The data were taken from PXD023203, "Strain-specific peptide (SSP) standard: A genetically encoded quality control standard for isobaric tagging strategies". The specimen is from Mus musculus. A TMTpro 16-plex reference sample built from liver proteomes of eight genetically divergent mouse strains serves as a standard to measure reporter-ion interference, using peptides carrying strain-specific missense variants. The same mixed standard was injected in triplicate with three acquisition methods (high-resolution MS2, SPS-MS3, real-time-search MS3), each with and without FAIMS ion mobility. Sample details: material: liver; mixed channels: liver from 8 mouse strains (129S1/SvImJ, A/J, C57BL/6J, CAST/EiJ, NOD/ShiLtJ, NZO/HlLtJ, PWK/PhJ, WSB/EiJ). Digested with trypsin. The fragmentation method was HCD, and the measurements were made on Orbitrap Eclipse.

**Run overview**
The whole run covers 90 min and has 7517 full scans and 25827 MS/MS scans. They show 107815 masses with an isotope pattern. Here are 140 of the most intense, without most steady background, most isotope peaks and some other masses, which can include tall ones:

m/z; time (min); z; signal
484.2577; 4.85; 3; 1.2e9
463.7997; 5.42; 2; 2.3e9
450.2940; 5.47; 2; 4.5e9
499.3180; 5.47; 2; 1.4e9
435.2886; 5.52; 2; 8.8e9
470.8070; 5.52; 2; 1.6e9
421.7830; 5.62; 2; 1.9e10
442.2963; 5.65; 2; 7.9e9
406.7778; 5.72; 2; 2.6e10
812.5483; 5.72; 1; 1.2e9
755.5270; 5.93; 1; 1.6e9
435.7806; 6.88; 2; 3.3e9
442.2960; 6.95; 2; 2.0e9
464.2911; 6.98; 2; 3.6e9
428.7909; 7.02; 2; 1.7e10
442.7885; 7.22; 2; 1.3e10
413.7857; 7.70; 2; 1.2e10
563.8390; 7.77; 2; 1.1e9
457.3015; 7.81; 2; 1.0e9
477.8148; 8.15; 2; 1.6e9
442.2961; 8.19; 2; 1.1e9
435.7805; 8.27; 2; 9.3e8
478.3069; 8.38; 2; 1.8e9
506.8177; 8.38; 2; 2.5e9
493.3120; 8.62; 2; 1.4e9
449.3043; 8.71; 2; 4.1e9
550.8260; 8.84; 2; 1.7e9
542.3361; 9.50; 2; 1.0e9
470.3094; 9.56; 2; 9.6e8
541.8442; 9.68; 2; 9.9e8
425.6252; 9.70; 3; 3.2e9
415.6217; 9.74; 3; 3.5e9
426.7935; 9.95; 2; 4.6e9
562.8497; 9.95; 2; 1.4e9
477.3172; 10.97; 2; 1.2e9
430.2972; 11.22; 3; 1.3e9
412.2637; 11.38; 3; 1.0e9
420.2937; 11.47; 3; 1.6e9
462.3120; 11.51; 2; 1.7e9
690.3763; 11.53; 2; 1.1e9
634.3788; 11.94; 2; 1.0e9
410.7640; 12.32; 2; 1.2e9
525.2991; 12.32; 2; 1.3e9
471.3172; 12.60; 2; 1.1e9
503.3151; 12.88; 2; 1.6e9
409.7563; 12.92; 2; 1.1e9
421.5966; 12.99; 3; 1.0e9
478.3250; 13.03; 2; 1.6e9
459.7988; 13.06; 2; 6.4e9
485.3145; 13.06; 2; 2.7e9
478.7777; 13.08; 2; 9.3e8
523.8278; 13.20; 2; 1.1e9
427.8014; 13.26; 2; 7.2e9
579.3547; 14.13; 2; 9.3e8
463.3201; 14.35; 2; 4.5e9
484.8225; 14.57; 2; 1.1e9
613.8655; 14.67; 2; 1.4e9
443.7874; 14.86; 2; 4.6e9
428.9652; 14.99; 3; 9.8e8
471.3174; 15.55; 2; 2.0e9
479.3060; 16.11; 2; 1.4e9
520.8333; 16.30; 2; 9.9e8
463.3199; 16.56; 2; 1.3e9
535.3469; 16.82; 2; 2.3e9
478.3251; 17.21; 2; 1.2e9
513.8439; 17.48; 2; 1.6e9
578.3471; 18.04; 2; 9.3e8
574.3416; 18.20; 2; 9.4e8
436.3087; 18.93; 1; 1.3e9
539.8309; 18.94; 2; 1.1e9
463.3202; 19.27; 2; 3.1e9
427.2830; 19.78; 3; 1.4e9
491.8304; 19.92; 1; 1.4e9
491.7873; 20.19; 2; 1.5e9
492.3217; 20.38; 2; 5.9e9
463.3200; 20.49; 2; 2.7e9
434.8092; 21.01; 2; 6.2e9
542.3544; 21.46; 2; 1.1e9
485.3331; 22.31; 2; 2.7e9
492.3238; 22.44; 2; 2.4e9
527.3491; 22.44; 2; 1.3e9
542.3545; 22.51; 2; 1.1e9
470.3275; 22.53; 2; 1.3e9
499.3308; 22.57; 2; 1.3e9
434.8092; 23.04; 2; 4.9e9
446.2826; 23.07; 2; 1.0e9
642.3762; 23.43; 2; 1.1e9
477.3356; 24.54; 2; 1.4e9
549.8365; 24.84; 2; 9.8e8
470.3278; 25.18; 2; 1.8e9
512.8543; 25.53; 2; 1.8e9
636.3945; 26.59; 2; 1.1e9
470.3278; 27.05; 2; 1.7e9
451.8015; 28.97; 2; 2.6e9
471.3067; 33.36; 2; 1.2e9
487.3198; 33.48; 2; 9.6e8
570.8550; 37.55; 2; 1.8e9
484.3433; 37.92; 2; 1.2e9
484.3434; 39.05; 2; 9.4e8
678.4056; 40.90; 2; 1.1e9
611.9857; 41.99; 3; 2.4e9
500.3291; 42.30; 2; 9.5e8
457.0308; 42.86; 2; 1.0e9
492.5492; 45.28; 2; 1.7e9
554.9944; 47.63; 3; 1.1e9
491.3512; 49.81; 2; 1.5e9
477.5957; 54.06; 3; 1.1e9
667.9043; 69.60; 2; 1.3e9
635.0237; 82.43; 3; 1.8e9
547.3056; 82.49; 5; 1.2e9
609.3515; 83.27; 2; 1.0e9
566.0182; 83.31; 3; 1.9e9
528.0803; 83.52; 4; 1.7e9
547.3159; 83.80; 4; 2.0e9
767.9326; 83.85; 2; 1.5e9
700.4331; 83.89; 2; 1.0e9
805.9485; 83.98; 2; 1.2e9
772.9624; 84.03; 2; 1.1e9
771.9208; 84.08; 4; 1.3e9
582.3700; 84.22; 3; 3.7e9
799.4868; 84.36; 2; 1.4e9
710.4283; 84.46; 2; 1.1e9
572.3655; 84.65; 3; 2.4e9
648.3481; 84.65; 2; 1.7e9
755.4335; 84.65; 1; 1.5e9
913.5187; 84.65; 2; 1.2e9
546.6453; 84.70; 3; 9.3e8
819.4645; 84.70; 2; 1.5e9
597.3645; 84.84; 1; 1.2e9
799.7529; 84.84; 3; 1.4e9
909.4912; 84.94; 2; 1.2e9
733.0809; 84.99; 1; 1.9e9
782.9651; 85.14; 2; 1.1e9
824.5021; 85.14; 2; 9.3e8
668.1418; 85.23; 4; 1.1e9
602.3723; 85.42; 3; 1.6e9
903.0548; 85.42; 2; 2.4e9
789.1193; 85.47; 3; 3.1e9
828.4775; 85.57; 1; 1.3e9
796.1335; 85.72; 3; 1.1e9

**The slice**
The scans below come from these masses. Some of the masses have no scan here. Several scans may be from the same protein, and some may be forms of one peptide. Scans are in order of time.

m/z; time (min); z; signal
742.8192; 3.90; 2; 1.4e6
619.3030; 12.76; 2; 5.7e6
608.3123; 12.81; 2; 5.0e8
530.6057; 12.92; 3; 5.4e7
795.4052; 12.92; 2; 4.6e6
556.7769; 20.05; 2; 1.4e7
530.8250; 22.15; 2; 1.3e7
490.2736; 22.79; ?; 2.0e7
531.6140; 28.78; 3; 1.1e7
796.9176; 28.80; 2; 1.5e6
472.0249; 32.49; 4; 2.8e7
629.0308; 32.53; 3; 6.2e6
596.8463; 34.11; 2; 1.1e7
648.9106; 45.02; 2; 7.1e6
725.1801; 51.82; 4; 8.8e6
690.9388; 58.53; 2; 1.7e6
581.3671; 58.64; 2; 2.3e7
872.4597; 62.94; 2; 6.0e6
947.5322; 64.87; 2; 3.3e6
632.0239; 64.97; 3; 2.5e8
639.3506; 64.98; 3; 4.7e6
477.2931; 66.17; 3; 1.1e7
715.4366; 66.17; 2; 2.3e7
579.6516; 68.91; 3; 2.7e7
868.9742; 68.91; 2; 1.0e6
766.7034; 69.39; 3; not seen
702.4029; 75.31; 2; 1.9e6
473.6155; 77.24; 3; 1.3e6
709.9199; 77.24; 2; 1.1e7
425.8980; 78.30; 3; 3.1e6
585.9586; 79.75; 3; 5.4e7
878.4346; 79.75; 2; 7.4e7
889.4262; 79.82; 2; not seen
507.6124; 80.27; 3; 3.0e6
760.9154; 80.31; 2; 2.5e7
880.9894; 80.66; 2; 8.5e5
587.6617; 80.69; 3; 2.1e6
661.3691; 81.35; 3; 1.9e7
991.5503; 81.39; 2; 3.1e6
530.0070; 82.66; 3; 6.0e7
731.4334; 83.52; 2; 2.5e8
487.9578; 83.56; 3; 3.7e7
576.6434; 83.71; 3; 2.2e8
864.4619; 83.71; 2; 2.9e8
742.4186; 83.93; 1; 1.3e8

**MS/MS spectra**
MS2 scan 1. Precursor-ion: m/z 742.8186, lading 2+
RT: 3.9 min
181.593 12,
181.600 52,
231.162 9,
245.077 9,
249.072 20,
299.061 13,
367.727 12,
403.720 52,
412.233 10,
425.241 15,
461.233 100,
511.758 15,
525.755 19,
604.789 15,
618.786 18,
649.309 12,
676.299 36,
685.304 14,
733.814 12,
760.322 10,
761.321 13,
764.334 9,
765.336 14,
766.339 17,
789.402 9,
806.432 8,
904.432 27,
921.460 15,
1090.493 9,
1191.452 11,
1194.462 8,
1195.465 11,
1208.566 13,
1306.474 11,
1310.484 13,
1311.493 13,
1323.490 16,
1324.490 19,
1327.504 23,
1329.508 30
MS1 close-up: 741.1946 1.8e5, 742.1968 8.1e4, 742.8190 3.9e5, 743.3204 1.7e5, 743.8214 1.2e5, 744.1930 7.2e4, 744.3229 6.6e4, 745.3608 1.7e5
Best candidate: [TMTpro]-RETDDEGEDD, 99%
From: Acidic leucine-rich nuclear phosphoprotein 32 family member B (Anp32b, Q9EST5)
Peak assignments: y2 = 249.07 | b5^2 = 461.23 | b6^2 = 525.76 | b8^2 = 618.79 | b9^2 = 676.30 | p-H2O^2 = 733.81 | b4-NH3 = 789.40 | b4 = 806.43 | b5-NH3 = 904.43 | b5 = 921.46 | b7-NH3 = 1090.49

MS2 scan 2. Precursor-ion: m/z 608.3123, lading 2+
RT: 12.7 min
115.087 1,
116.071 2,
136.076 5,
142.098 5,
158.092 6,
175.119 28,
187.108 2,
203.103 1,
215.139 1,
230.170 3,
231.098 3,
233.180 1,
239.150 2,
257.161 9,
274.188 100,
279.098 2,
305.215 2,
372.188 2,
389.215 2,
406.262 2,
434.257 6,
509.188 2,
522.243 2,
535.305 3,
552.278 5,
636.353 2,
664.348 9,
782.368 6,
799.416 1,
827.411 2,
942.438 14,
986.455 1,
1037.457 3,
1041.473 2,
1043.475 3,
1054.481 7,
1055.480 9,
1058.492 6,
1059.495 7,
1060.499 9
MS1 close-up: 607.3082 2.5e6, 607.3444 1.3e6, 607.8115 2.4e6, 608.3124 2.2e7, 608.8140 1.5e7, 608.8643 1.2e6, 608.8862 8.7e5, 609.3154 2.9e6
Best candidate: [TMTpro]-ETEYDVR, 99%
From: Arginase-1 (Arg1, Q61176)
Peak assignments: imm(Y) = 136.08 | y1-NH3 = 158.09 | y1 = 175.12 | int(TE-CO) = 203.10 | int(TE) = 231.10 | y2-NH3 = 257.16 | y2 = 274.19 | int(YD) = 279.10 | intact tag = 305.22 | y3-NH3 = 372.19 | y3 = 389.22 | a1 = 406.26 | b1 = 434.26 | int(TEYD) = 509.19 | b2 = 535.31 | y4 = 552.28 | a3 = 636.35 | b3 = 664.35 | y6 = 782.37 | a4 = 799.42 | b4 = 827.41 | b5 = 942.44

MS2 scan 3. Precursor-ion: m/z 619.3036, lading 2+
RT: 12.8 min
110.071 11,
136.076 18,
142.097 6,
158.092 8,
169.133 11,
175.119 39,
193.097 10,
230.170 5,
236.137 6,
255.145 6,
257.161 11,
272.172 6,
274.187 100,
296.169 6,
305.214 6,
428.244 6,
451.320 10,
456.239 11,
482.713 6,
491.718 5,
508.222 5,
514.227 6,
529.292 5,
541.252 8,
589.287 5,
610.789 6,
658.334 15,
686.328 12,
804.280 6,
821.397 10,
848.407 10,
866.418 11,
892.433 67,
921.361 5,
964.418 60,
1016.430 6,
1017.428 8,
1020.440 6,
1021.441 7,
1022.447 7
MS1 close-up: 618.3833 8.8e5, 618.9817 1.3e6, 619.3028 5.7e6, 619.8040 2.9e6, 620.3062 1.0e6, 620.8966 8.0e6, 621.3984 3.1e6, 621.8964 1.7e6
Compared with scan 2, this peptide measures about 21.98 Da heavier. The peaks in common include that scan's y1 and y2. Shifted by that mass: scan 2's b1 to 456.24, b3 to 686.33, b5 to 964.42.
Best candidate: [TMTpro]-ETEYDVR and a sodium ion in place of a proton (+21.982 Da), position not fixed by the fragments, 90%
From: Arginase-1 (Arg1, Q61176)
Peak assignments: imm(Y) = 136.08 | y1-NH3 = 158.09 | y1 = 175.12 | y2-NH3 = 257.16 | y2 = 274.19 | intact tag = 305.21 | a1 = 428.24 | b1 = 456.24 | a2 = 529.29 | p-NH3^2 = 610.79 | a3 = 658.33 | b3 = 686.33 | b5 = 964.42

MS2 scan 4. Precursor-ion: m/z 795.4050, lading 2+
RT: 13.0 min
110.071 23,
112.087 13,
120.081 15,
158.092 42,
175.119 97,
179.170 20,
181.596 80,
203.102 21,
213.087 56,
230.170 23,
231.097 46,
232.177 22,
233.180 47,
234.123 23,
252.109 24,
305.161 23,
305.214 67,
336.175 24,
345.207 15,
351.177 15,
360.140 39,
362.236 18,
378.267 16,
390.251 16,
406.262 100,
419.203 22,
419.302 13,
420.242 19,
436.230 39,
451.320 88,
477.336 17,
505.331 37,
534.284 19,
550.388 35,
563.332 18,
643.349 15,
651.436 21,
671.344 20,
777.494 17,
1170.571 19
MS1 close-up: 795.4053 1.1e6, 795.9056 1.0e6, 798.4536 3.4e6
Best candidate: [TMTpro]-DNHVVAAGSMER, 90%
From: Nicotinate-nucleotide pyrophosphorylase [carboxylating] (Qprt, Q91X91)
Peak assignments: imm(H) = 110.07 | imm(R-NH3) = 112.09 | y1-NH3 = 158.09 | y1 = 175.12 | intact tag = 305.21 | b1 = 420.24 | b2 = 534.28 | a3 = 643.35 | b3 = 671.34 | y11 = 1170.57

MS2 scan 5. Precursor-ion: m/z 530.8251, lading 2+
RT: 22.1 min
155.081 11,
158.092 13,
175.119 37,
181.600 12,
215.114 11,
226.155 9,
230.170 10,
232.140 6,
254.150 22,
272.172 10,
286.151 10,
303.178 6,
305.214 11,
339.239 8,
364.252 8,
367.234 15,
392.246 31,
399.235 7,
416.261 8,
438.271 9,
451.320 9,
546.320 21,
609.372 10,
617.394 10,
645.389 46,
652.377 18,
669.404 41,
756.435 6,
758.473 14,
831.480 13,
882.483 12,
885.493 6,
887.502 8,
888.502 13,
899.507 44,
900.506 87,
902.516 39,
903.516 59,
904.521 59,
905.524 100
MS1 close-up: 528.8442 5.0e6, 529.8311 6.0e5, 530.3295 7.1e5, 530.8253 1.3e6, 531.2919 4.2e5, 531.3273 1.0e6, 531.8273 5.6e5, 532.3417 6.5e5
Best candidate: [TMTpro]-SPGVLAGR, 99%
From: Nicotinate-nucleotide pyrophosphorylase [carboxylating] (Qprt, Q91X91)
Peak assignments: y1-NH3 = 158.09 | y1 = 175.12 | y2-NH3 = 215.11 | y2 = 232.14 | int(PGV) = 254.15 | y3-NH3 = 286.15 | y3 = 303.18 | intact tag = 305.21 | a1 = 364.25 | int(PGVL) = 367.23 | b1 = 392.25 | y4-NH3 = 399.24 | y4 = 416.26 | int(PGVLA) = 438.27 | b3 = 546.32 | a4 = 617.39 | b4 = 645.39 | y7-NH3 = 652.38 | y7 = 669.40 | b5 = 758.47

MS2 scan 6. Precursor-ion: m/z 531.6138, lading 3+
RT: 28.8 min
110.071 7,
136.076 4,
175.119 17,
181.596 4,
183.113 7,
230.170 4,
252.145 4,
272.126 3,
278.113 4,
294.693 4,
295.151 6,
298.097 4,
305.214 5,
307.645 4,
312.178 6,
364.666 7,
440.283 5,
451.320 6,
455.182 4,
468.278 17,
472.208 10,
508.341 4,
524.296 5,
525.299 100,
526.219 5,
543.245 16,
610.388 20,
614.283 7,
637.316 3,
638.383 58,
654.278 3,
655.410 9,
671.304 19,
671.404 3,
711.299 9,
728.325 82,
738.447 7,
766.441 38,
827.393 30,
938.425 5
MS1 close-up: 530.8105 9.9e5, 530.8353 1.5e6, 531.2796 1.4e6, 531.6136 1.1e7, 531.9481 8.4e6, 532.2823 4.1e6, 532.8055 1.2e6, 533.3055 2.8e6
Best candidate: [TMTpro]-YGLQVGGAAC[Carbamidomethyl]HR, 99%
From: Nicotinate-nucleotide pyrophosphorylase [carboxylating] (Qprt, Q91X91)
Peak assignments: imm(H) = 110.07 | imm(Y) = 136.08 | y1 = 175.12 | y4^2 = 272.13 | y2-NH3 = 295.15 | int(C[Carbamidomethyl]H) = 298.10 | intact tag = 305.21 | y5^2 = 307.65 | y2 = 312.18 | y7^2 = 364.67 | a1 = 440.28 | y3-NH3 = 455.18 | b1 = 468.28 | y3 = 472.21 | b2 = 525.30 | y4-NH3 = 526.22 | y4 = 543.25 | a3 = 610.39 | y5 = 614.28 | b3 = 638.38 | y6-NH3 = 654.28 | y6 = 671.30 | y7-NH3 = 711.30 | y7 = 728.33 | a4 = 738.45 | b4 = 766.44 | y8 = 827.39 | y9-NH3 = 938.43

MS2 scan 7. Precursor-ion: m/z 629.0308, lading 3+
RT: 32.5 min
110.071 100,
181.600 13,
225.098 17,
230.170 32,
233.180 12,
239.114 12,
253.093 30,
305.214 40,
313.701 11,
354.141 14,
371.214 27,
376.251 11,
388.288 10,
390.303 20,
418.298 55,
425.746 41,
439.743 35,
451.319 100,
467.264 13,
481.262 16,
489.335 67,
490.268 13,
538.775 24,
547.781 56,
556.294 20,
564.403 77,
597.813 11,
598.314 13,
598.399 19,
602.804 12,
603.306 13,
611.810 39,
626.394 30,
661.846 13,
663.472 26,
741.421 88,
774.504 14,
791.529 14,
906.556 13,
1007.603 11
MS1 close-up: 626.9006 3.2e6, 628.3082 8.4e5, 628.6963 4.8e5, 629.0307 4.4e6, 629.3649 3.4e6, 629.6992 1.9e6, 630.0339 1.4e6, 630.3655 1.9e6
Best candidate: [TMTpro]-LAHDHTDQVIK[TMTpro], 99%
From: Cytochrome P450 4A12A (Cyp4a12a, Q91WL5) (or a close relative)
Peak assignments: imm(H) = 110.07 | int(HD-CO) = 225.10 | int(HT) = 239.11 | int(HD) = 253.09 | intact tag = 305.21 | b3^2 = 313.70 | int(DHT) = 354.14 | b4^2 = 371.21 | a1 = 390.30 | b1 = 418.30 | b5^2 = 439.74 | y1 = 451.32 | b6-H2O^2 = 481.26 | b2 = 489.34 | b6^2 = 490.27 | b7-H2O^2 = 538.78 | b7^2 = 547.78 | y2 = 564.40 | a3 = 598.40 | b8-H2O^2 = 602.80 | b8-H2O^2 iso1 = 603.31 | b8^2 = 611.81 | b3 = 626.39 | y3 = 663.47 | b4 = 741.42 | y4-NH3 = 774.50 | y4 = 791.53 | y5 = 906.56 | y6 = 1007.60

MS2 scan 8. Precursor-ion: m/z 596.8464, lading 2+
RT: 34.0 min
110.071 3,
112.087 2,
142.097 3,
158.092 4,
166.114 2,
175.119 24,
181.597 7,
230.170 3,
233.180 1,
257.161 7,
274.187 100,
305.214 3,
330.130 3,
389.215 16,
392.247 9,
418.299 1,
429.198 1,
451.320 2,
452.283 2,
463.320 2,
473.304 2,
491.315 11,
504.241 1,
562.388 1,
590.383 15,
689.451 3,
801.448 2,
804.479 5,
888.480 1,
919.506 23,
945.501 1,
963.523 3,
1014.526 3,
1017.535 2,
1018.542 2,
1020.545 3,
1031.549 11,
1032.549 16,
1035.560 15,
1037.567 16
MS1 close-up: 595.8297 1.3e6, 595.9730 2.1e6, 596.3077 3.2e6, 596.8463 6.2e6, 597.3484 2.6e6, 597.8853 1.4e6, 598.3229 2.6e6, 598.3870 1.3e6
Best candidate: [TMTpro]-SVVVDDVR, 99%
From: 5-oxoprolinase (Oplah, Q8K010)
Peak assignments: imm(R-NH3) = 112.09 | y1-NH3 = 158.09 | y1 = 175.12 | y2-NH3 = 257.16 | y2 = 274.19 | intact tag = 305.21 | int(VDD) = 330.13 | y3 = 389.22 | b1 = 392.25 | int(VVDD) = 429.20 | a2 = 463.32 | b2-H2O = 473.30 | b2 = 491.32 | y4 = 504.24 | a3 = 562.39 | b3 = 590.38 | b4 = 689.45 | y7 = 801.45 | b5 = 804.48 | b6 = 919.51

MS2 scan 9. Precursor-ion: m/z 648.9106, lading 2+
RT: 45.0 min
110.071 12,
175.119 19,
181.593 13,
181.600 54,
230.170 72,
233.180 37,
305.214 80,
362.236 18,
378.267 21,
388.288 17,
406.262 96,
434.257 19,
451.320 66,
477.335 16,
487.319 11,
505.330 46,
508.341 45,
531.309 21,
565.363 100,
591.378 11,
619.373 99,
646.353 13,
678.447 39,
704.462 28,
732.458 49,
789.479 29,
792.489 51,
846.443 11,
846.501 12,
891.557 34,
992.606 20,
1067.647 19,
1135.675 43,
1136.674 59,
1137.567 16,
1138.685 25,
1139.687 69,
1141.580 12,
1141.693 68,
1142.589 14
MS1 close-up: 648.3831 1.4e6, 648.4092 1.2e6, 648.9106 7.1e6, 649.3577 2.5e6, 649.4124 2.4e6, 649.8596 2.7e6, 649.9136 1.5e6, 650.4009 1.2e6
Best candidate: [TMTpro]-TVNLGGK[TMTpro], 99%
From: 5-oxoprolinase (Oplah, Q8K010)
Peak assignments: intact tag = 305.21 | a1 = 378.27 | b1 = 406.26 | y1 = 451.32 | a2 = 477.34 | b2-H2O = 487.32 | b2 = 505.33 | y2 = 508.34 | y3 = 565.36 | a3 = 591.38 | b3 = 619.37 | y4 = 678.45 | a4 = 704.46 | b4 = 732.46 | b5 = 789.48 | y5 = 792.49 | b6 = 846.50 | y6 = 891.56

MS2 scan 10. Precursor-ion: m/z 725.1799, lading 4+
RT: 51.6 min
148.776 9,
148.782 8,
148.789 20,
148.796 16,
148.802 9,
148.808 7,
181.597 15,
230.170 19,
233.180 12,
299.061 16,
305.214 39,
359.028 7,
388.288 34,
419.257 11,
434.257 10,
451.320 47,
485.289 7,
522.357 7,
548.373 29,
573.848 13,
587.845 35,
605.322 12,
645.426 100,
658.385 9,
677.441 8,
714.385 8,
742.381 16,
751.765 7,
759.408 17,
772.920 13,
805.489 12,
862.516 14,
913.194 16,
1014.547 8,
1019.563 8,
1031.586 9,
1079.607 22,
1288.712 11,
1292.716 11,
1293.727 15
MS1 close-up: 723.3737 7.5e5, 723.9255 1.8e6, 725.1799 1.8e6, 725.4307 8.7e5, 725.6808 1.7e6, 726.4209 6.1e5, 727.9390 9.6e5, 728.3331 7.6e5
Best candidate: [TMTpro]-EGNHK[TMTpro]PGTDYLK[TMTpro]PPK[TMTpro], 99%
From: Arginase-1 (Arg1, Q61176)
Peak assignments: intact tag = 305.21 | b1 = 434.26 | y1 = 451.32 | y2 = 548.37 | b5^2 = 587.85 | b3 = 605.32 | y3 = 645.43 | y6^2 = 677.44 | a4 = 714.39 | b4 = 742.38 | b12^3 = 751.77 | b9^2 = 772.92 | y10^2 = 862.52

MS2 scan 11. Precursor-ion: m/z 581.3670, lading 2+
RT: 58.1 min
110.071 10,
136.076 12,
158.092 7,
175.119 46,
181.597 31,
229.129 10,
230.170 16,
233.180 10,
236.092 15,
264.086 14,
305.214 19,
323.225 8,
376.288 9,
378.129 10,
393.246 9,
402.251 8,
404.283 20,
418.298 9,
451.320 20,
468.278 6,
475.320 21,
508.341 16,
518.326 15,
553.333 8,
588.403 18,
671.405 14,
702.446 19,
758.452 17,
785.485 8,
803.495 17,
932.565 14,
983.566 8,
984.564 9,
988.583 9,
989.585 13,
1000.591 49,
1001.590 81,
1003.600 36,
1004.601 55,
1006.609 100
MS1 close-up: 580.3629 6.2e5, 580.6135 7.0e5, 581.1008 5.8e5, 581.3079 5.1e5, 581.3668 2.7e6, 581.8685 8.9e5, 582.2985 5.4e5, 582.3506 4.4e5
Best candidate: [TMTpro]-VALNTLAR, 99%
From: Nicotinate-nucleotide pyrophosphorylase [carboxylating] (Qprt, Q91X91)
Peak assignments: y1-NH3 = 158.09 | y1 = 175.12 | y2-NH3 = 229.13 | intact tag = 305.21 | a1 = 376.29 | b1 = 404.28 | b2 = 475.32 | b3 = 588.40 | b4 = 702.45 | y7 = 758.45 | b5-H2O = 785.49 | b5 = 803.50

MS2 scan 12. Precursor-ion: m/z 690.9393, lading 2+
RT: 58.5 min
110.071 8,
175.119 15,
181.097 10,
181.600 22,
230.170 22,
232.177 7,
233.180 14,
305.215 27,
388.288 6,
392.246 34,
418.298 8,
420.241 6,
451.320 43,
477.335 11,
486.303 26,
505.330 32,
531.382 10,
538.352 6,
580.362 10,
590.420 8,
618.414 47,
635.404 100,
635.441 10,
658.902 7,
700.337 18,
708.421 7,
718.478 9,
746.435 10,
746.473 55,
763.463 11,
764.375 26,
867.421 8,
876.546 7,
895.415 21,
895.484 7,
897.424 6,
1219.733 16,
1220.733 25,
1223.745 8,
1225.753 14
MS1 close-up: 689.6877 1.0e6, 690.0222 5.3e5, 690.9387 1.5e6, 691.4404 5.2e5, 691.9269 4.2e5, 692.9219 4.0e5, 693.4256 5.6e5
Best candidate: [TMTpro]-SLLQPSK[TMTpro], 99%
From: Complement component C8 alpha chain (C8a, Q8K182)
Peak assignments: intact tag = 305.22 | b1 = 392.25 | y1 = 451.32 | a2 = 477.34 | b2 = 505.33 | y2 = 538.35 | a3 = 590.42 | b3 = 618.41 | y3 = 635.40 | a4 = 718.48 | y4-NH3 = 746.44 | b4 = 746.47 | y4 = 763.46 | y5 = 876.55

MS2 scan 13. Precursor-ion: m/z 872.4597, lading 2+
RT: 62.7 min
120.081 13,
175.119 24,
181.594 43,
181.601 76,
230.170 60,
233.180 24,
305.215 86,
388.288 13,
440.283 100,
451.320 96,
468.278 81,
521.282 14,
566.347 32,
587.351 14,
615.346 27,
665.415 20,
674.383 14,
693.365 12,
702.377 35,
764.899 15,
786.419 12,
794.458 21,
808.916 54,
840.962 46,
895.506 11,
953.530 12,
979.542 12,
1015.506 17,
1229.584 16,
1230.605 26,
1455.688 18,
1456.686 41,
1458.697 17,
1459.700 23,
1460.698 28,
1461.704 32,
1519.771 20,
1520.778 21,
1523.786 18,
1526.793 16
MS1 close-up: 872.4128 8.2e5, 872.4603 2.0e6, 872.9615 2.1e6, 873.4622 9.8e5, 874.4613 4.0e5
Best candidate: [TMTpro]-YFSM[Oxidation]TEVDK[TMTpro], 99%
From: Arginase-1 (Arg1, Q61176)
Peak assignments: imm(F) = 120.08 | intact tag = 305.22 | a1 = 440.28 | y1 = 451.32 | b1 = 468.28 | y2 = 566.35 | a2 = 587.35 | b2 = 615.35 | y3 = 665.42 | a3 = 674.38 | b3 = 702.38 | y4 = 794.46 | y5 = 895.51 | b6-CH4SO = 1015.51

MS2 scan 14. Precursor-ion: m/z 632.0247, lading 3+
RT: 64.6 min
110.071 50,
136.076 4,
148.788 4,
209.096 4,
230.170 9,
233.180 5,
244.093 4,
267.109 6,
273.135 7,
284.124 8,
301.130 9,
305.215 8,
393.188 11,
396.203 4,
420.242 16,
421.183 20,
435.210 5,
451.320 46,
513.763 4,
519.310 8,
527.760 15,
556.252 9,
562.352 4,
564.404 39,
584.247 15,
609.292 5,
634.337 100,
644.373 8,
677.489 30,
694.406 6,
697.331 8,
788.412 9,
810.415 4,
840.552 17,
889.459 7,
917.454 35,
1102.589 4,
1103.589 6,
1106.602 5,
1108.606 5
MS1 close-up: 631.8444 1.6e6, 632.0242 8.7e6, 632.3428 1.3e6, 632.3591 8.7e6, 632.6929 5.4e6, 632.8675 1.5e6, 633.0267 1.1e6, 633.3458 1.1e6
Best candidate: [TMTpro]-DVDPGEHYIIK[TMTpro], 99%
From: Arginase-1 (Arg1, Q61176)
Peak assignments: imm(H) = 110.07 | imm(Y) = 136.08 | int(EH) = 267.11 | int(HY-CO) = 273.14 | int(PGE) = 284.12 | int(HY) = 301.13 | intact tag = 305.22 | b1 = 420.24 | int(PGEH) = 421.18 | y1 = 451.32 | b2 = 519.31 | b7^2 = 527.76 | y2 = 564.40 | int(PGEHY) = 584.25 | b8^2 = 609.29 | b3 = 634.34 | y3 = 677.49 | int(PGEHYI) = 697.33 | b5 = 788.41 | y4 = 840.55 | a6 = 889.46 | b6 = 917.45

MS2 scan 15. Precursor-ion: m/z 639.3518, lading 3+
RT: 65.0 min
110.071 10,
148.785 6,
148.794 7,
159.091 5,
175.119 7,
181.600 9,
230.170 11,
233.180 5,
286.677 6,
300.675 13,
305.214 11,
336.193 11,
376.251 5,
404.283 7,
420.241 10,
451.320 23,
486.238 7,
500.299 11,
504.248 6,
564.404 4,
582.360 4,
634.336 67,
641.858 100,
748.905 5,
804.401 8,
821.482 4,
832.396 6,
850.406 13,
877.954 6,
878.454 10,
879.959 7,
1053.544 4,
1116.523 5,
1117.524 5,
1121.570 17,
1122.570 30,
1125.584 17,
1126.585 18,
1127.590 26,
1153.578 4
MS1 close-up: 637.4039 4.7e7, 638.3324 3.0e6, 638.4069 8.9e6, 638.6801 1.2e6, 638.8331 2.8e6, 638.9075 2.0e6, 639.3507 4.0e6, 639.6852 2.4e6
Best candidate: [TMTpro]-DVDPGEHYIIK[TMTpro], carrying a sodium ion in place of a proton (+21.982 Da) at an undetermined site, 40% or another sequence or form, 60%
From: Arginase-1 (Arg1, Q61176), if the peptide is right
Peak assignments: imm(H) = 110.07 | intact tag = 305.21 | b1 = 420.24 | y1 = 451.32 | y2 = 564.40 | b3 = 634.34 | y8^2 = 641.86 | y10^2 = 748.91

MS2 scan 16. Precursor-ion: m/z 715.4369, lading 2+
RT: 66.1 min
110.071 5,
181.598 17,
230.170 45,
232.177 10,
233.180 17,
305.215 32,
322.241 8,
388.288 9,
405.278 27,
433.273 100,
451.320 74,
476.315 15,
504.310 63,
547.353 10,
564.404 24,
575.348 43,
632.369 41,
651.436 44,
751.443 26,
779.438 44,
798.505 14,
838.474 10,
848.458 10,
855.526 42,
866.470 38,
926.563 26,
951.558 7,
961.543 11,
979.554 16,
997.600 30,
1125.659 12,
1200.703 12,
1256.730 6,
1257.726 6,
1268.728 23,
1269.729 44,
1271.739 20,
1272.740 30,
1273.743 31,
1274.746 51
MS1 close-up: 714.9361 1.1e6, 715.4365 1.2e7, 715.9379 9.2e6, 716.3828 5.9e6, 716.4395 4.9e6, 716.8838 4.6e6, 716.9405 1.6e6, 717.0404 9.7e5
Best candidate: [TMTpro]-QAAGFSLK[TMTpro], 99%
From: Nicotinate-nucleotide pyrophosphorylase [carboxylating] (Qprt, Q91X91)
Peak assignments: intact tag = 305.22 | a1 = 405.28 | b1 = 433.27 | y1 = 451.32 | a2 = 476.32 | b2 = 504.31 | a3 = 547.35 | y2 = 564.40 | b3 = 575.35 | b4 = 632.37 | y3 = 651.44 | a5 = 751.44 | b5 = 779.44 | y4 = 798.51 | a6 = 838.47 | b6-H2O = 848.46 | y5 = 855.53 | b6 = 866.47 | y6 = 926.56 | a7 = 951.56 | b7-H2O = 961.54 | b7 = 979.55 | y7 = 997.60

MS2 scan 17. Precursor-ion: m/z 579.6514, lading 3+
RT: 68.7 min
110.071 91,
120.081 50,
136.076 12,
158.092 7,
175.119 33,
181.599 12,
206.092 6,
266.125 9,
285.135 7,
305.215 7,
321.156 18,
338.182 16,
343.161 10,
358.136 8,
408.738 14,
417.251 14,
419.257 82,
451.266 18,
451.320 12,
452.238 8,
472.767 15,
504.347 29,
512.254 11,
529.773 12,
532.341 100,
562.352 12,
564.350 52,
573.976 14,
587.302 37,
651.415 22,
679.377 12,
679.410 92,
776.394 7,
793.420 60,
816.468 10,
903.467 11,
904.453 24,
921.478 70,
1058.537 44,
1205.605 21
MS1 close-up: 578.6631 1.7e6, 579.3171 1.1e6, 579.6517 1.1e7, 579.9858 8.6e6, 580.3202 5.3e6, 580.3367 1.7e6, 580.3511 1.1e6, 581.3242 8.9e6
Best candidate: [TMTpro]-NIFHQNDIIYR, 99%
From: Cytochrome P450 4A12A (Cyp4a12a, Q91WL5) (or a close relative)
Peak assignments: imm(H) = 110.07 | imm(F) = 120.08 | imm(Y) = 136.08 | y1-NH3 = 158.09 | y1 = 175.12 | int(HQ) = 266.13 | int(FH) = 285.14 | intact tag = 305.22 | y2-NH3 = 321.16 | y2 = 338.18 | int(NDI) = 343.16 | int(QND) = 358.14 | b4^2 = 408.74 | b1 = 419.26 | y3 = 451.27 | y7-H2O^2 = 452.24 | b5^2 = 472.77 | a2 = 504.35 | y8^2 = 529.77 | b2 = 532.34 | y4 = 564.35 | p-NH3^3 = 573.98 | b7^2 = 587.30 | a3 = 651.42 | y5 = 679.38 | b3 = 679.41 | y6-NH3 = 776.39 | y6 = 793.42 | b4 = 816.47 | y7-H2O = 903.47 | y7-NH3 = 904.45 | y7 = 921.48 | y8 = 1058.54 | y9 = 1205.61

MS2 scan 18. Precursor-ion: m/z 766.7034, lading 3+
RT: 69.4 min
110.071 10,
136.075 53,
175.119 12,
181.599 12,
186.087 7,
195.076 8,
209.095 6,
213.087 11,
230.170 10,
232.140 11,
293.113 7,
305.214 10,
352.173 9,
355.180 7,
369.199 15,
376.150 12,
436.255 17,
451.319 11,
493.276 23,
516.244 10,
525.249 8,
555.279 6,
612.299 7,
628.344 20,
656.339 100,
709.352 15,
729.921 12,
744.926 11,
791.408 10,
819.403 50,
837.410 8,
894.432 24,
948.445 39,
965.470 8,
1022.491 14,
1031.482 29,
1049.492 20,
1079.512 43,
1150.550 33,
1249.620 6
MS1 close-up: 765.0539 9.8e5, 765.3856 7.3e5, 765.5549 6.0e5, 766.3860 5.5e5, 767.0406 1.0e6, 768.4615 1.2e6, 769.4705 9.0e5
Best candidate: [TMTpro]-MGYYETVAGGAGAGPGWHGR, 99%
From: 5-oxoprolinase (Oplah, Q8K010)
Peak assignments: imm(H) = 110.07 | imm(Y) = 136.08 | y1 = 175.12 | int(AGG) = 186.09 | y2 = 232.14 | int(YE) = 293.11 | intact tag = 305.21 | y3-NH3 = 352.17 | y6^2 = 355.18 | y3 = 369.20 | b1 = 436.26 | b2 = 493.28 | y4 = 555.28 | y5 = 612.30 | a3 = 628.34 | b3 = 656.34 | y6 = 709.35 | a4 = 791.41 | b4 = 819.40 | y8 = 837.41 | y9 = 894.43 | b5 = 948.45 | y10 = 965.47 | y11 = 1022.49 | b6-H2O = 1031.48 | b6 = 1049.49 | y12 = 1079.51 | y13 = 1150.55 | y14 = 1249.62

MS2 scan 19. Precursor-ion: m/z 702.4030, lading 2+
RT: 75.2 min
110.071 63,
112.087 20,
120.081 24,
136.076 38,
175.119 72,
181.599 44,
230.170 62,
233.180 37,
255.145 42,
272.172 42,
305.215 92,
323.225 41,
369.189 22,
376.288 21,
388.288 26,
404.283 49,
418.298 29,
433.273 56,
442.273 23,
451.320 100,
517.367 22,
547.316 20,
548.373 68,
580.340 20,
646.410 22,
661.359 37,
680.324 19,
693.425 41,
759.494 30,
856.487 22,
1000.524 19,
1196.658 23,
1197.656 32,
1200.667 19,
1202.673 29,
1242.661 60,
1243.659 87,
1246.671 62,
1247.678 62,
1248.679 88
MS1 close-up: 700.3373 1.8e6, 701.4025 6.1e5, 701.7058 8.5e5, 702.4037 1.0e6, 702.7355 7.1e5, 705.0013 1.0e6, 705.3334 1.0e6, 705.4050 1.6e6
Best candidate: [TMTpro]-VIT[Formyl]IMQNPR, 90%
From: Small ribosomal subunit protein uS13 (Rps18, P62270)
Peak assignments: imm(R-NH3) = 112.09 | y1 = 175.12 | y2-NH3 = 255.15 | y2 = 272.17 | intact tag = 305.22 | y3-NH3 = 369.19 | a1 = 376.29 | b1 = 404.28 | b2 = 517.37 | b3 = 646.41 | b4 = 759.49 | y8 = 1000.52

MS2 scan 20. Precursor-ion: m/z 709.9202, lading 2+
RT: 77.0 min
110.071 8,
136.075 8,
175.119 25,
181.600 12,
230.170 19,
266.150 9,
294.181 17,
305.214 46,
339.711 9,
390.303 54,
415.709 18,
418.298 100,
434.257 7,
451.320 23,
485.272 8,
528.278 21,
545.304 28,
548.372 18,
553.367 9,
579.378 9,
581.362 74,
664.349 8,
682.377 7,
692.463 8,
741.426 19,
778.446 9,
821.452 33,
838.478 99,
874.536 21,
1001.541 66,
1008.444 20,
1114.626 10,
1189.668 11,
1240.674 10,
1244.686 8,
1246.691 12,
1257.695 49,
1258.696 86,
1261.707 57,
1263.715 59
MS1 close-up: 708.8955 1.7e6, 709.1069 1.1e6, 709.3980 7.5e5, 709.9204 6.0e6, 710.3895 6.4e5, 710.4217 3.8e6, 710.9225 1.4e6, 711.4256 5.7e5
Best candidate: [TMTpro]-IYPPVPSVSR, 99%
From: Cytochrome P450 4A12A (Cyp4a12a, Q91WL5) (or a close relative)
Peak assignments: imm(Y) = 136.08 | y1 = 175.12 | int(PPV) = 294.18 | intact tag = 305.21 | a1 = 390.30 | b1 = 418.30 | y5-NH3 = 528.28 | y5 = 545.30 | a2 = 553.37 | b2 = 581.36 | y7 = 741.43 | y8-NH3 = 821.45 | y8 = 838.48 | b5 = 874.54 | y9 = 1001.54

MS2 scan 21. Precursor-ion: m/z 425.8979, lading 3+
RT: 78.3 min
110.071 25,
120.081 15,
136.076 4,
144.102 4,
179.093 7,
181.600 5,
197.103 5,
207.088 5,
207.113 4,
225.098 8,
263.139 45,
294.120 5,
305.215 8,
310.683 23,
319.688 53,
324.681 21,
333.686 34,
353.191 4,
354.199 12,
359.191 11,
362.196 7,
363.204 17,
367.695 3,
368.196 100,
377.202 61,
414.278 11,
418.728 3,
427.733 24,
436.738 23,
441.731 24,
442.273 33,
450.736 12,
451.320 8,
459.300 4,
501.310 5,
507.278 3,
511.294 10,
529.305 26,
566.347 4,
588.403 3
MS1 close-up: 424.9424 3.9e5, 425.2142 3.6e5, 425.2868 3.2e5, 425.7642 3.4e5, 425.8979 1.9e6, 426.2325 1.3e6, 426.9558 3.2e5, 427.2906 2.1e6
Best candidate: [TMTpro]-HSHSFLPF, 98%
From: Cytochrome P450 4A12A (Cyp4a12a, Q91WL5) (or a close relative)
Peak assignments: imm(H) = 110.07 | imm(F) = 120.08 | int(SH-CO) = 197.10 | int(SH-H2O) = 207.09 | int(SH) = 225.10 | y2 = 263.14 | intact tag = 305.22 | b3-H2O^2 = 324.68 | b3^2 = 333.69 | b4-H2O^2 = 368.20 | b4^2 = 377.20 | a1 = 414.28 | b5-H2O^2 = 441.73 | b1 = 442.27 | b5^2 = 450.74 | a2 = 501.31 | b6^2 = 507.28 | b2-H2O = 511.29 | b2 = 529.31

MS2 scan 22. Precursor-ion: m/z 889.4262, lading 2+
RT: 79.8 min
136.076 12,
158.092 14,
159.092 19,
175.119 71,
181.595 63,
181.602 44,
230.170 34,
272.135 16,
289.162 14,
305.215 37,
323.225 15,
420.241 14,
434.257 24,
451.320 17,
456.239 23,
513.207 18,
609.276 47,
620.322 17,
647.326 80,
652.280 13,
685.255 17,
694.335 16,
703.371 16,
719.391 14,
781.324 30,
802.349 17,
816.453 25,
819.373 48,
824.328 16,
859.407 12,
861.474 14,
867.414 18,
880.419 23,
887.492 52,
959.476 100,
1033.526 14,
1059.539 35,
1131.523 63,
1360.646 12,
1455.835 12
Best candidate: [TMTpro]-EQFLDGDAWTNR with a sodium ion in place of a proton (+21.982 Da); the site is not settled, 40% or another sequence or form, 60%
From: Calreticulin (Calr, P14211), if the peptide is right
Peak assignments: y1-NH3 = 158.09 | imm(W) = 159.09 | y1 = 175.12 | y2-NH3 = 272.14 | y2 = 289.16 | intact tag = 305.22 | b1 = 456.24 | y5 = 647.33 | a3 = 703.37 | y7-NH3 = 802.35 | y7 = 819.37 | p-H2O^2 = 880.42 | b5 = 959.48 | b7 = 1131.52

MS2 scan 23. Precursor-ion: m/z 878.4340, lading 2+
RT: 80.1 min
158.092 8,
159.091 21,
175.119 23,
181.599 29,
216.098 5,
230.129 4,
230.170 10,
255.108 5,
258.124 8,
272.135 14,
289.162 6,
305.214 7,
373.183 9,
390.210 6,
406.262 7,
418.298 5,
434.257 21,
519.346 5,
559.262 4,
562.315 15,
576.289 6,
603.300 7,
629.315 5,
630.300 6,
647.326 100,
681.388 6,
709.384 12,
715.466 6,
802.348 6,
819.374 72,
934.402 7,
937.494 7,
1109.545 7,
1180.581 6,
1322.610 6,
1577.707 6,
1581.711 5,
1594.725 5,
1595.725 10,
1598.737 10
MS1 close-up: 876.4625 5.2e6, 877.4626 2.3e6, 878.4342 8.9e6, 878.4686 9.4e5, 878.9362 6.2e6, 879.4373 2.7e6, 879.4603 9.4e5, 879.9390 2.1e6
Best candidate: [TMTpro]-EQFLDGDAWTNR, 99%
From: Calreticulin (Calr, P14211)
Peak assignments: y1-NH3 = 158.09 | imm(W) = 159.09 | y1 = 175.12 | int(TN) = 216.10 | int(AW-CO) = 230.13 | int(AW) = 258.12 | y2-NH3 = 272.14 | y2 = 289.16 | intact tag = 305.21 | y3-NH3 = 373.18 | y3 = 390.21 | a1 = 406.26 | b1 = 434.26 | y4-NH3 = 559.26 | b2 = 562.32 | y4 = 576.29 | y5-H2O = 629.32 | y5-NH3 = 630.30 | y5 = 647.33 | a3 = 681.39 | b3 = 709.38 | y7-NH3 = 802.35 | y7 = 819.37 | y8 = 934.40 | b5 = 937.49 | b7 = 1109.55 | b8 = 1180.58 | y11 = 1322.61

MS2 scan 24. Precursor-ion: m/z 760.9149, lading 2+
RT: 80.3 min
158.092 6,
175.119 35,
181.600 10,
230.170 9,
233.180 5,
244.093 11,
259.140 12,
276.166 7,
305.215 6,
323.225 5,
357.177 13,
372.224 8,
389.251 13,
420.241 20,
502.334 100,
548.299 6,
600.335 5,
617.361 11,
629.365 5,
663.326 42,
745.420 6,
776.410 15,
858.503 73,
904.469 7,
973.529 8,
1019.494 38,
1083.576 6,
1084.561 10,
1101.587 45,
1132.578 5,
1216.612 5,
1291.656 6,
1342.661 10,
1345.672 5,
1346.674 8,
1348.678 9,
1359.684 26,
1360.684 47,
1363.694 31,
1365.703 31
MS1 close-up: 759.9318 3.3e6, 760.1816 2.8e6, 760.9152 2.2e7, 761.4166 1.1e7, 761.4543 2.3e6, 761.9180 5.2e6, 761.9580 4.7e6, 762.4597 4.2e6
Best candidate: [TMTpro]-DQDLQDILTR, 99%
From: Cytochrome P450 4A12A (Cyp4a12a, Q91WL5) (or a close relative)
Peak assignments: y1-NH3 = 158.09 | y1 = 175.12 | int(QD) = 244.09 | y2-NH3 = 259.14 | y2 = 276.17 | intact tag = 305.22 | int(QDL) = 357.18 | y3-NH3 = 372.22 | y3 = 389.25 | b1 = 420.24 | y4 = 502.33 | b2 = 548.30 | y5-NH3 = 600.34 | y5 = 617.36 | b3 = 663.33 | y6 = 745.42 | b4 = 776.41 | y7 = 858.50 | b5 = 904.47 | y8 = 973.53 | b6 = 1019.49 | y9-H2O = 1083.58 | y9-NH3 = 1084.56 | y9 = 1101.59 | b7 = 1132.58

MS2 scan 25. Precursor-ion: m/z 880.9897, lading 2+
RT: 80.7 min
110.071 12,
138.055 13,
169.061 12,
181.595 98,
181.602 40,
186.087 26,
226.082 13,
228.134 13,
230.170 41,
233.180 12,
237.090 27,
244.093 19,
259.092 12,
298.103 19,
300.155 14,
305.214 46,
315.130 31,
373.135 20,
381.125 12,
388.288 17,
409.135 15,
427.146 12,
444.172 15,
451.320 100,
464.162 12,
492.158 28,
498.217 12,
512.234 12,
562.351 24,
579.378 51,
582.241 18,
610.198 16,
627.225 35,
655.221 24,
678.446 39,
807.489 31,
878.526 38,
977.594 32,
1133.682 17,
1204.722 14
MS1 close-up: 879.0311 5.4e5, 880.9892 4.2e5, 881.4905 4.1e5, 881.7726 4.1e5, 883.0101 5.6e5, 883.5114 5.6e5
Best candidate: ANEELAGVVAEVQK[TMTpro], 99%
From: Arginase-1 (Arg1, Q61176)
Peak assignments: b2-NH3 = 169.06 | b2 = 186.09 | int(NE-H2O) = 226.08 | int(VQ) = 228.13 | int(NE) = 244.09 | int(EE) = 259.09 | b3-NH3 = 298.10 | int(VAE) = 300.16 | intact tag = 305.21 | b3 = 315.13 | int(NEE) = 373.14 | b4-NH3 = 427.15 | b4 = 444.17 | y1 = 451.32 | y2-NH3 = 562.35 | y2 = 579.38 | y3 = 678.45 | y4 = 807.49 | y5 = 878.53 | y6 = 977.59 | y8 = 1133.68 | y9 = 1204.72

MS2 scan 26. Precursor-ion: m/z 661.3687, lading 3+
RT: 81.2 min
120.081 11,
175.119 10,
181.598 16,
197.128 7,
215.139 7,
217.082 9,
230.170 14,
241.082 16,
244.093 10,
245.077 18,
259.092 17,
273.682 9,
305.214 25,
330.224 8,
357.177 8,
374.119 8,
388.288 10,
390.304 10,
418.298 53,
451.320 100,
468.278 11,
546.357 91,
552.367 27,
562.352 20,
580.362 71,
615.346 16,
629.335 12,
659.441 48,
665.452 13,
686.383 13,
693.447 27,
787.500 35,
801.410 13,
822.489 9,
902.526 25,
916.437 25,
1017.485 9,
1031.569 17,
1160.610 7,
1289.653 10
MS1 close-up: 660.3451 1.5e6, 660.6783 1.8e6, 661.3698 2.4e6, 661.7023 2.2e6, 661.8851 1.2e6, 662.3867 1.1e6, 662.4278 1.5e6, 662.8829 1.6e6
Best candidate: [TMTpro]-IQLQDEEELEK[TMTpro], 99%
From: Cytochrome P450 4A12A (Cyp4a12a, Q91WL5)
Peak assignments: int(DE-CO) = 217.08 | int(EE-H2O) = 241.08 | int(QD) = 244.09 | int(DE) = 245.08 | int(EE) = 259.09 | intact tag = 305.21 | int(LQD) = 357.18 | int(DEE) = 374.12 | a1 = 390.30 | b1 = 418.30 | y1 = 451.32 | b2 = 546.36 | y2-H2O = 562.35 | y2 = 580.36 | b3 = 659.44 | y3 = 693.45 | b4 = 787.50 | y4 = 822.49 | b5 = 902.53 | b6 = 1031.57 | b7 = 1160.61 | b8 = 1289.65

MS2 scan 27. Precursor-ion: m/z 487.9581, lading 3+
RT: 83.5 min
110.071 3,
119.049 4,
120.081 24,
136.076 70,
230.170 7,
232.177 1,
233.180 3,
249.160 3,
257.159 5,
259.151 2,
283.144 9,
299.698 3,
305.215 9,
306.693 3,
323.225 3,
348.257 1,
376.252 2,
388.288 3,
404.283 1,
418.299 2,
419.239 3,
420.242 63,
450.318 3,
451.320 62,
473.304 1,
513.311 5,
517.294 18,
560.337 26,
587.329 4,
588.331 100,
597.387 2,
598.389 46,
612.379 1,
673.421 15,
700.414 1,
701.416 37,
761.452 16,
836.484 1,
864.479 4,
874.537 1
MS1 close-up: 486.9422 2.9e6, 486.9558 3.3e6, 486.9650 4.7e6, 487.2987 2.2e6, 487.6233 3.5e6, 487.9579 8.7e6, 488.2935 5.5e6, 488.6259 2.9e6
Best candidate: [TMTpro]-DPAIYFK[TMTpro], 99%
From: Calreticulin (Calr, P14211)
Peak assignments: imm(F) = 120.08 | imm(Y) = 136.08 | y2^2 = 299.70 | intact tag = 305.22 | b1 = 420.24 | y1 = 451.32 | b2 = 517.29 | a3 = 560.34 | b3 = 588.33 | y2 = 598.39 | a4 = 673.42 | b4 = 701.42 | y3 = 761.45 | a5 = 836.48 | b5 = 864.48 | y4 = 874.54

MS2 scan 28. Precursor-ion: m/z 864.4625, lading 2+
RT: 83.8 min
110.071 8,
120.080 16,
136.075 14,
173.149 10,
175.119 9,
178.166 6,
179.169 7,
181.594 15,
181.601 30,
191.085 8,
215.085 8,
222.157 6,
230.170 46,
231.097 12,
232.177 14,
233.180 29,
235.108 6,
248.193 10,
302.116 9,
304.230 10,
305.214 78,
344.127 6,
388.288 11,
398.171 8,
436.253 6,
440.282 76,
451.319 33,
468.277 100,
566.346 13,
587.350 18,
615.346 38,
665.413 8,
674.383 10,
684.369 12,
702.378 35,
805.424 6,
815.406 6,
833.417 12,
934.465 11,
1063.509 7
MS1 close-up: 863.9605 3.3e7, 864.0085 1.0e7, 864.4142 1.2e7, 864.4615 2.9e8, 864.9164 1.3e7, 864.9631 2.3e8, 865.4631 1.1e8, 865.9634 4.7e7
Relative to scan 13, the neutral mass is about 15.99 Da lighter. The peaks in common include that scan's b1, b2, b3, y1, y2 and y3.
Best candidate: [TMTpro]-YFSMTEVDK[TMTpro], 99%
From: Arginase-1 (Arg1, Q61176)
Peak assignments: imm(F) = 120.08 | imm(Y) = 136.08 | int(TE) = 231.10 | int(FS) = 235.11 | intact tag = 305.21 | a1 = 440.28 | y1 = 451.32 | b1 = 468.28 | y2 = 566.35 | a2 = 587.35 | b2 = 615.35 | y3 = 665.41 | a3 = 674.38 | b3-H2O = 684.37 | b3 = 702.38 | a4 = 805.42 | b4-H2O = 815.41 | b4 = 833.42 | b5 = 934.47 | b6 = 1063.51

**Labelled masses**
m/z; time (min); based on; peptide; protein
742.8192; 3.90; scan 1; [TMTpro]-RETDDEGEDD; Anp32b
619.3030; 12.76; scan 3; [TMTpro]-ETEYDVR and a sodium ion in place of a proton (+21.982 Da), position not fixed by the fragments; Arg1
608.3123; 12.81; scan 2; [TMTpro]-ETEYDVR; Arg1
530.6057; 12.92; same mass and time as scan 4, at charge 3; [TMTpro]-DNHVVAAGSMER; Qprt
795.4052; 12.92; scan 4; [TMTpro]-DNHVVAAGSMER; Qprt
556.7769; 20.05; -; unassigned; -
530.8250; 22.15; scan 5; [TMTpro]-SPGVLAGR; Qprt
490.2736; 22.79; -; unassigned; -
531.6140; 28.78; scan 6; [TMTpro]-YGLQVGGAAC[Carbamidomethyl]HR; Qprt
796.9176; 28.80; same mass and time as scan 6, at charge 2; [TMTpro]-YGLQVGGAAC[Carbamidomethyl]HR; Qprt
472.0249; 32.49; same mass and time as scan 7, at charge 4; [TMTpro]-LAHDHTDQVIK[TMTpro]; Cyp4a12a (or a close relative)
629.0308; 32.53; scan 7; [TMTpro]-LAHDHTDQVIK[TMTpro]; Cyp4a12a (or a close relative)
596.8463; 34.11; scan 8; [TMTpro]-SVVVDDVR; Oplah
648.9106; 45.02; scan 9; [TMTpro]-TVNLGGK[TMTpro]; Oplah
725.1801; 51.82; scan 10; [TMTpro]-EGNHK[TMTpro]PGTDYLK[TMTpro]PPK[TMTpro]; Arg1
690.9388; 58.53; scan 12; [TMTpro]-SLLQPSK[TMTpro]; C8a
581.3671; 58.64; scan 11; [TMTpro]-VALNTLAR; Qprt
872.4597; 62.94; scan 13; [TMTpro]-YFSM[Oxidation]TEVDK[TMTpro]; Arg1
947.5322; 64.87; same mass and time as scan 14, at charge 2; [TMTpro]-DVDPGEHYIIK[TMTpro]; Arg1
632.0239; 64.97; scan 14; [TMTpro]-DVDPGEHYIIK[TMTpro]; Arg1
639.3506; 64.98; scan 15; [TMTpro]-DVDPGEHYIIK[TMTpro] plus a sodium ion in place of a proton (+21.982 Da), site not determined (only a guess); Arg1, if the peptide is right
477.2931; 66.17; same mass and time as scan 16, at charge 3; [TMTpro]-QAAGFSLK[TMTpro]; Qprt
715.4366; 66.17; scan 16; [TMTpro]-QAAGFSLK[TMTpro]; Qprt
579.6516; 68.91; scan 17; [TMTpro]-NIFHQNDIIYR; Cyp4a12a (or a close relative)
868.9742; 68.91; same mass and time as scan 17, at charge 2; [TMTpro]-NIFHQNDIIYR; Cyp4a12a (or a close relative)
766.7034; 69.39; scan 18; [TMTpro]-MGYYETVAGGAGAGPGWHGR; Oplah
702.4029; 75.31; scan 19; [TMTpro]-VIT[Formyl]IMQNPR; Rps18
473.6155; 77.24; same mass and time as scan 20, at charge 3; [TMTpro]-IYPPVPSVSR; Cyp4a12a (or a close relative)
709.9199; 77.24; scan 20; [TMTpro]-IYPPVPSVSR; Cyp4a12a (or a close relative)
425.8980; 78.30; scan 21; [TMTpro]-HSHSFLPF; Cyp4a12a (or a close relative)
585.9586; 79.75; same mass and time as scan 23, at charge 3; [TMTpro]-EQFLDGDAWTNR; Calr
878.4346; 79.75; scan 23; [TMTpro]-EQFLDGDAWTNR; Calr
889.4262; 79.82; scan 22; [TMTpro]-EQFLDGDAWTNR, carrying a sodium ion in place of a proton (+21.982 Da) at an undetermined site (only a guess); Calr, if the peptide is right
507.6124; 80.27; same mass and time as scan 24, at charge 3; [TMTpro]-DQDLQDILTR; Cyp4a12a (or a close relative)
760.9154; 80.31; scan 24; [TMTpro]-DQDLQDILTR; Cyp4a12a (or a close relative)
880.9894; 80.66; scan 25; ANEELAGVVAEVQK[TMTpro]; Arg1
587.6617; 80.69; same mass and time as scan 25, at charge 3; ANEELAGVVAEVQK[TMTpro]; Arg1
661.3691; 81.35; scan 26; [TMTpro]-IQLQDEEELEK[TMTpro]; Cyp4a12a
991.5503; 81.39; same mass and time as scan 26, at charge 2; [TMTpro]-IQLQDEEELEK[TMTpro]; Cyp4a12a
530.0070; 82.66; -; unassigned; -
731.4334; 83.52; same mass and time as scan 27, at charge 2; [TMTpro]-DPAIYFK[TMTpro]; Calr
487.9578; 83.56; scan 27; [TMTpro]-DPAIYFK[TMTpro]; Calr
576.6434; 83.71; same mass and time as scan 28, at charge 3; [TMTpro]-YFSMTEVDK[TMTpro]; Arg1
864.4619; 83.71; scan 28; [TMTpro]-YFSMTEVDK[TMTpro]; Arg1
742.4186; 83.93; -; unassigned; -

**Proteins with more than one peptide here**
- Scans 2, 3, 10, 13, 14, 25 and 28: 5 peptides of Arginase-1 (Arg1, Q61176). These scans cover residues 42-48, 76-89, 181-191, 197-205 and 309-323 of its 323 residues. Scan 15 may belong here too.
- Scans 4, 5, 6, 11 and 16: 5 peptides of Nicotinate-nucleotide pyrophosphorylase [carboxylating] (Qprt, Q91X91). These scans cover residues 50-57, 103-110, 150-161, 172-183 and 190-197 of its 299 residues.
- Scans 7, 17, 20, 21, 24 and 26: 6 peptides of Cytochrome P450 4A12A (Cyp4a12a, Q91WL5). These scans cover residues 67-76, 232-242, 256-266, 270-280, 380-389 and 441-448 of its 508 residues. 5 of the peptides could also come from a close relative.
- Scans 8, 9 and 18: 3 peptides of 5-oxoprolinase (Oplah, Q8K010). These scans cover residues 628-635, 1114-1133 and 1226-1232 of its 1288 residues.
- Scans 23 and 27: 2 peptides of Calreticulin (Calr, P14211). These scans cover residues 18-36 of its 416 residues. Scan 22 may belong here too.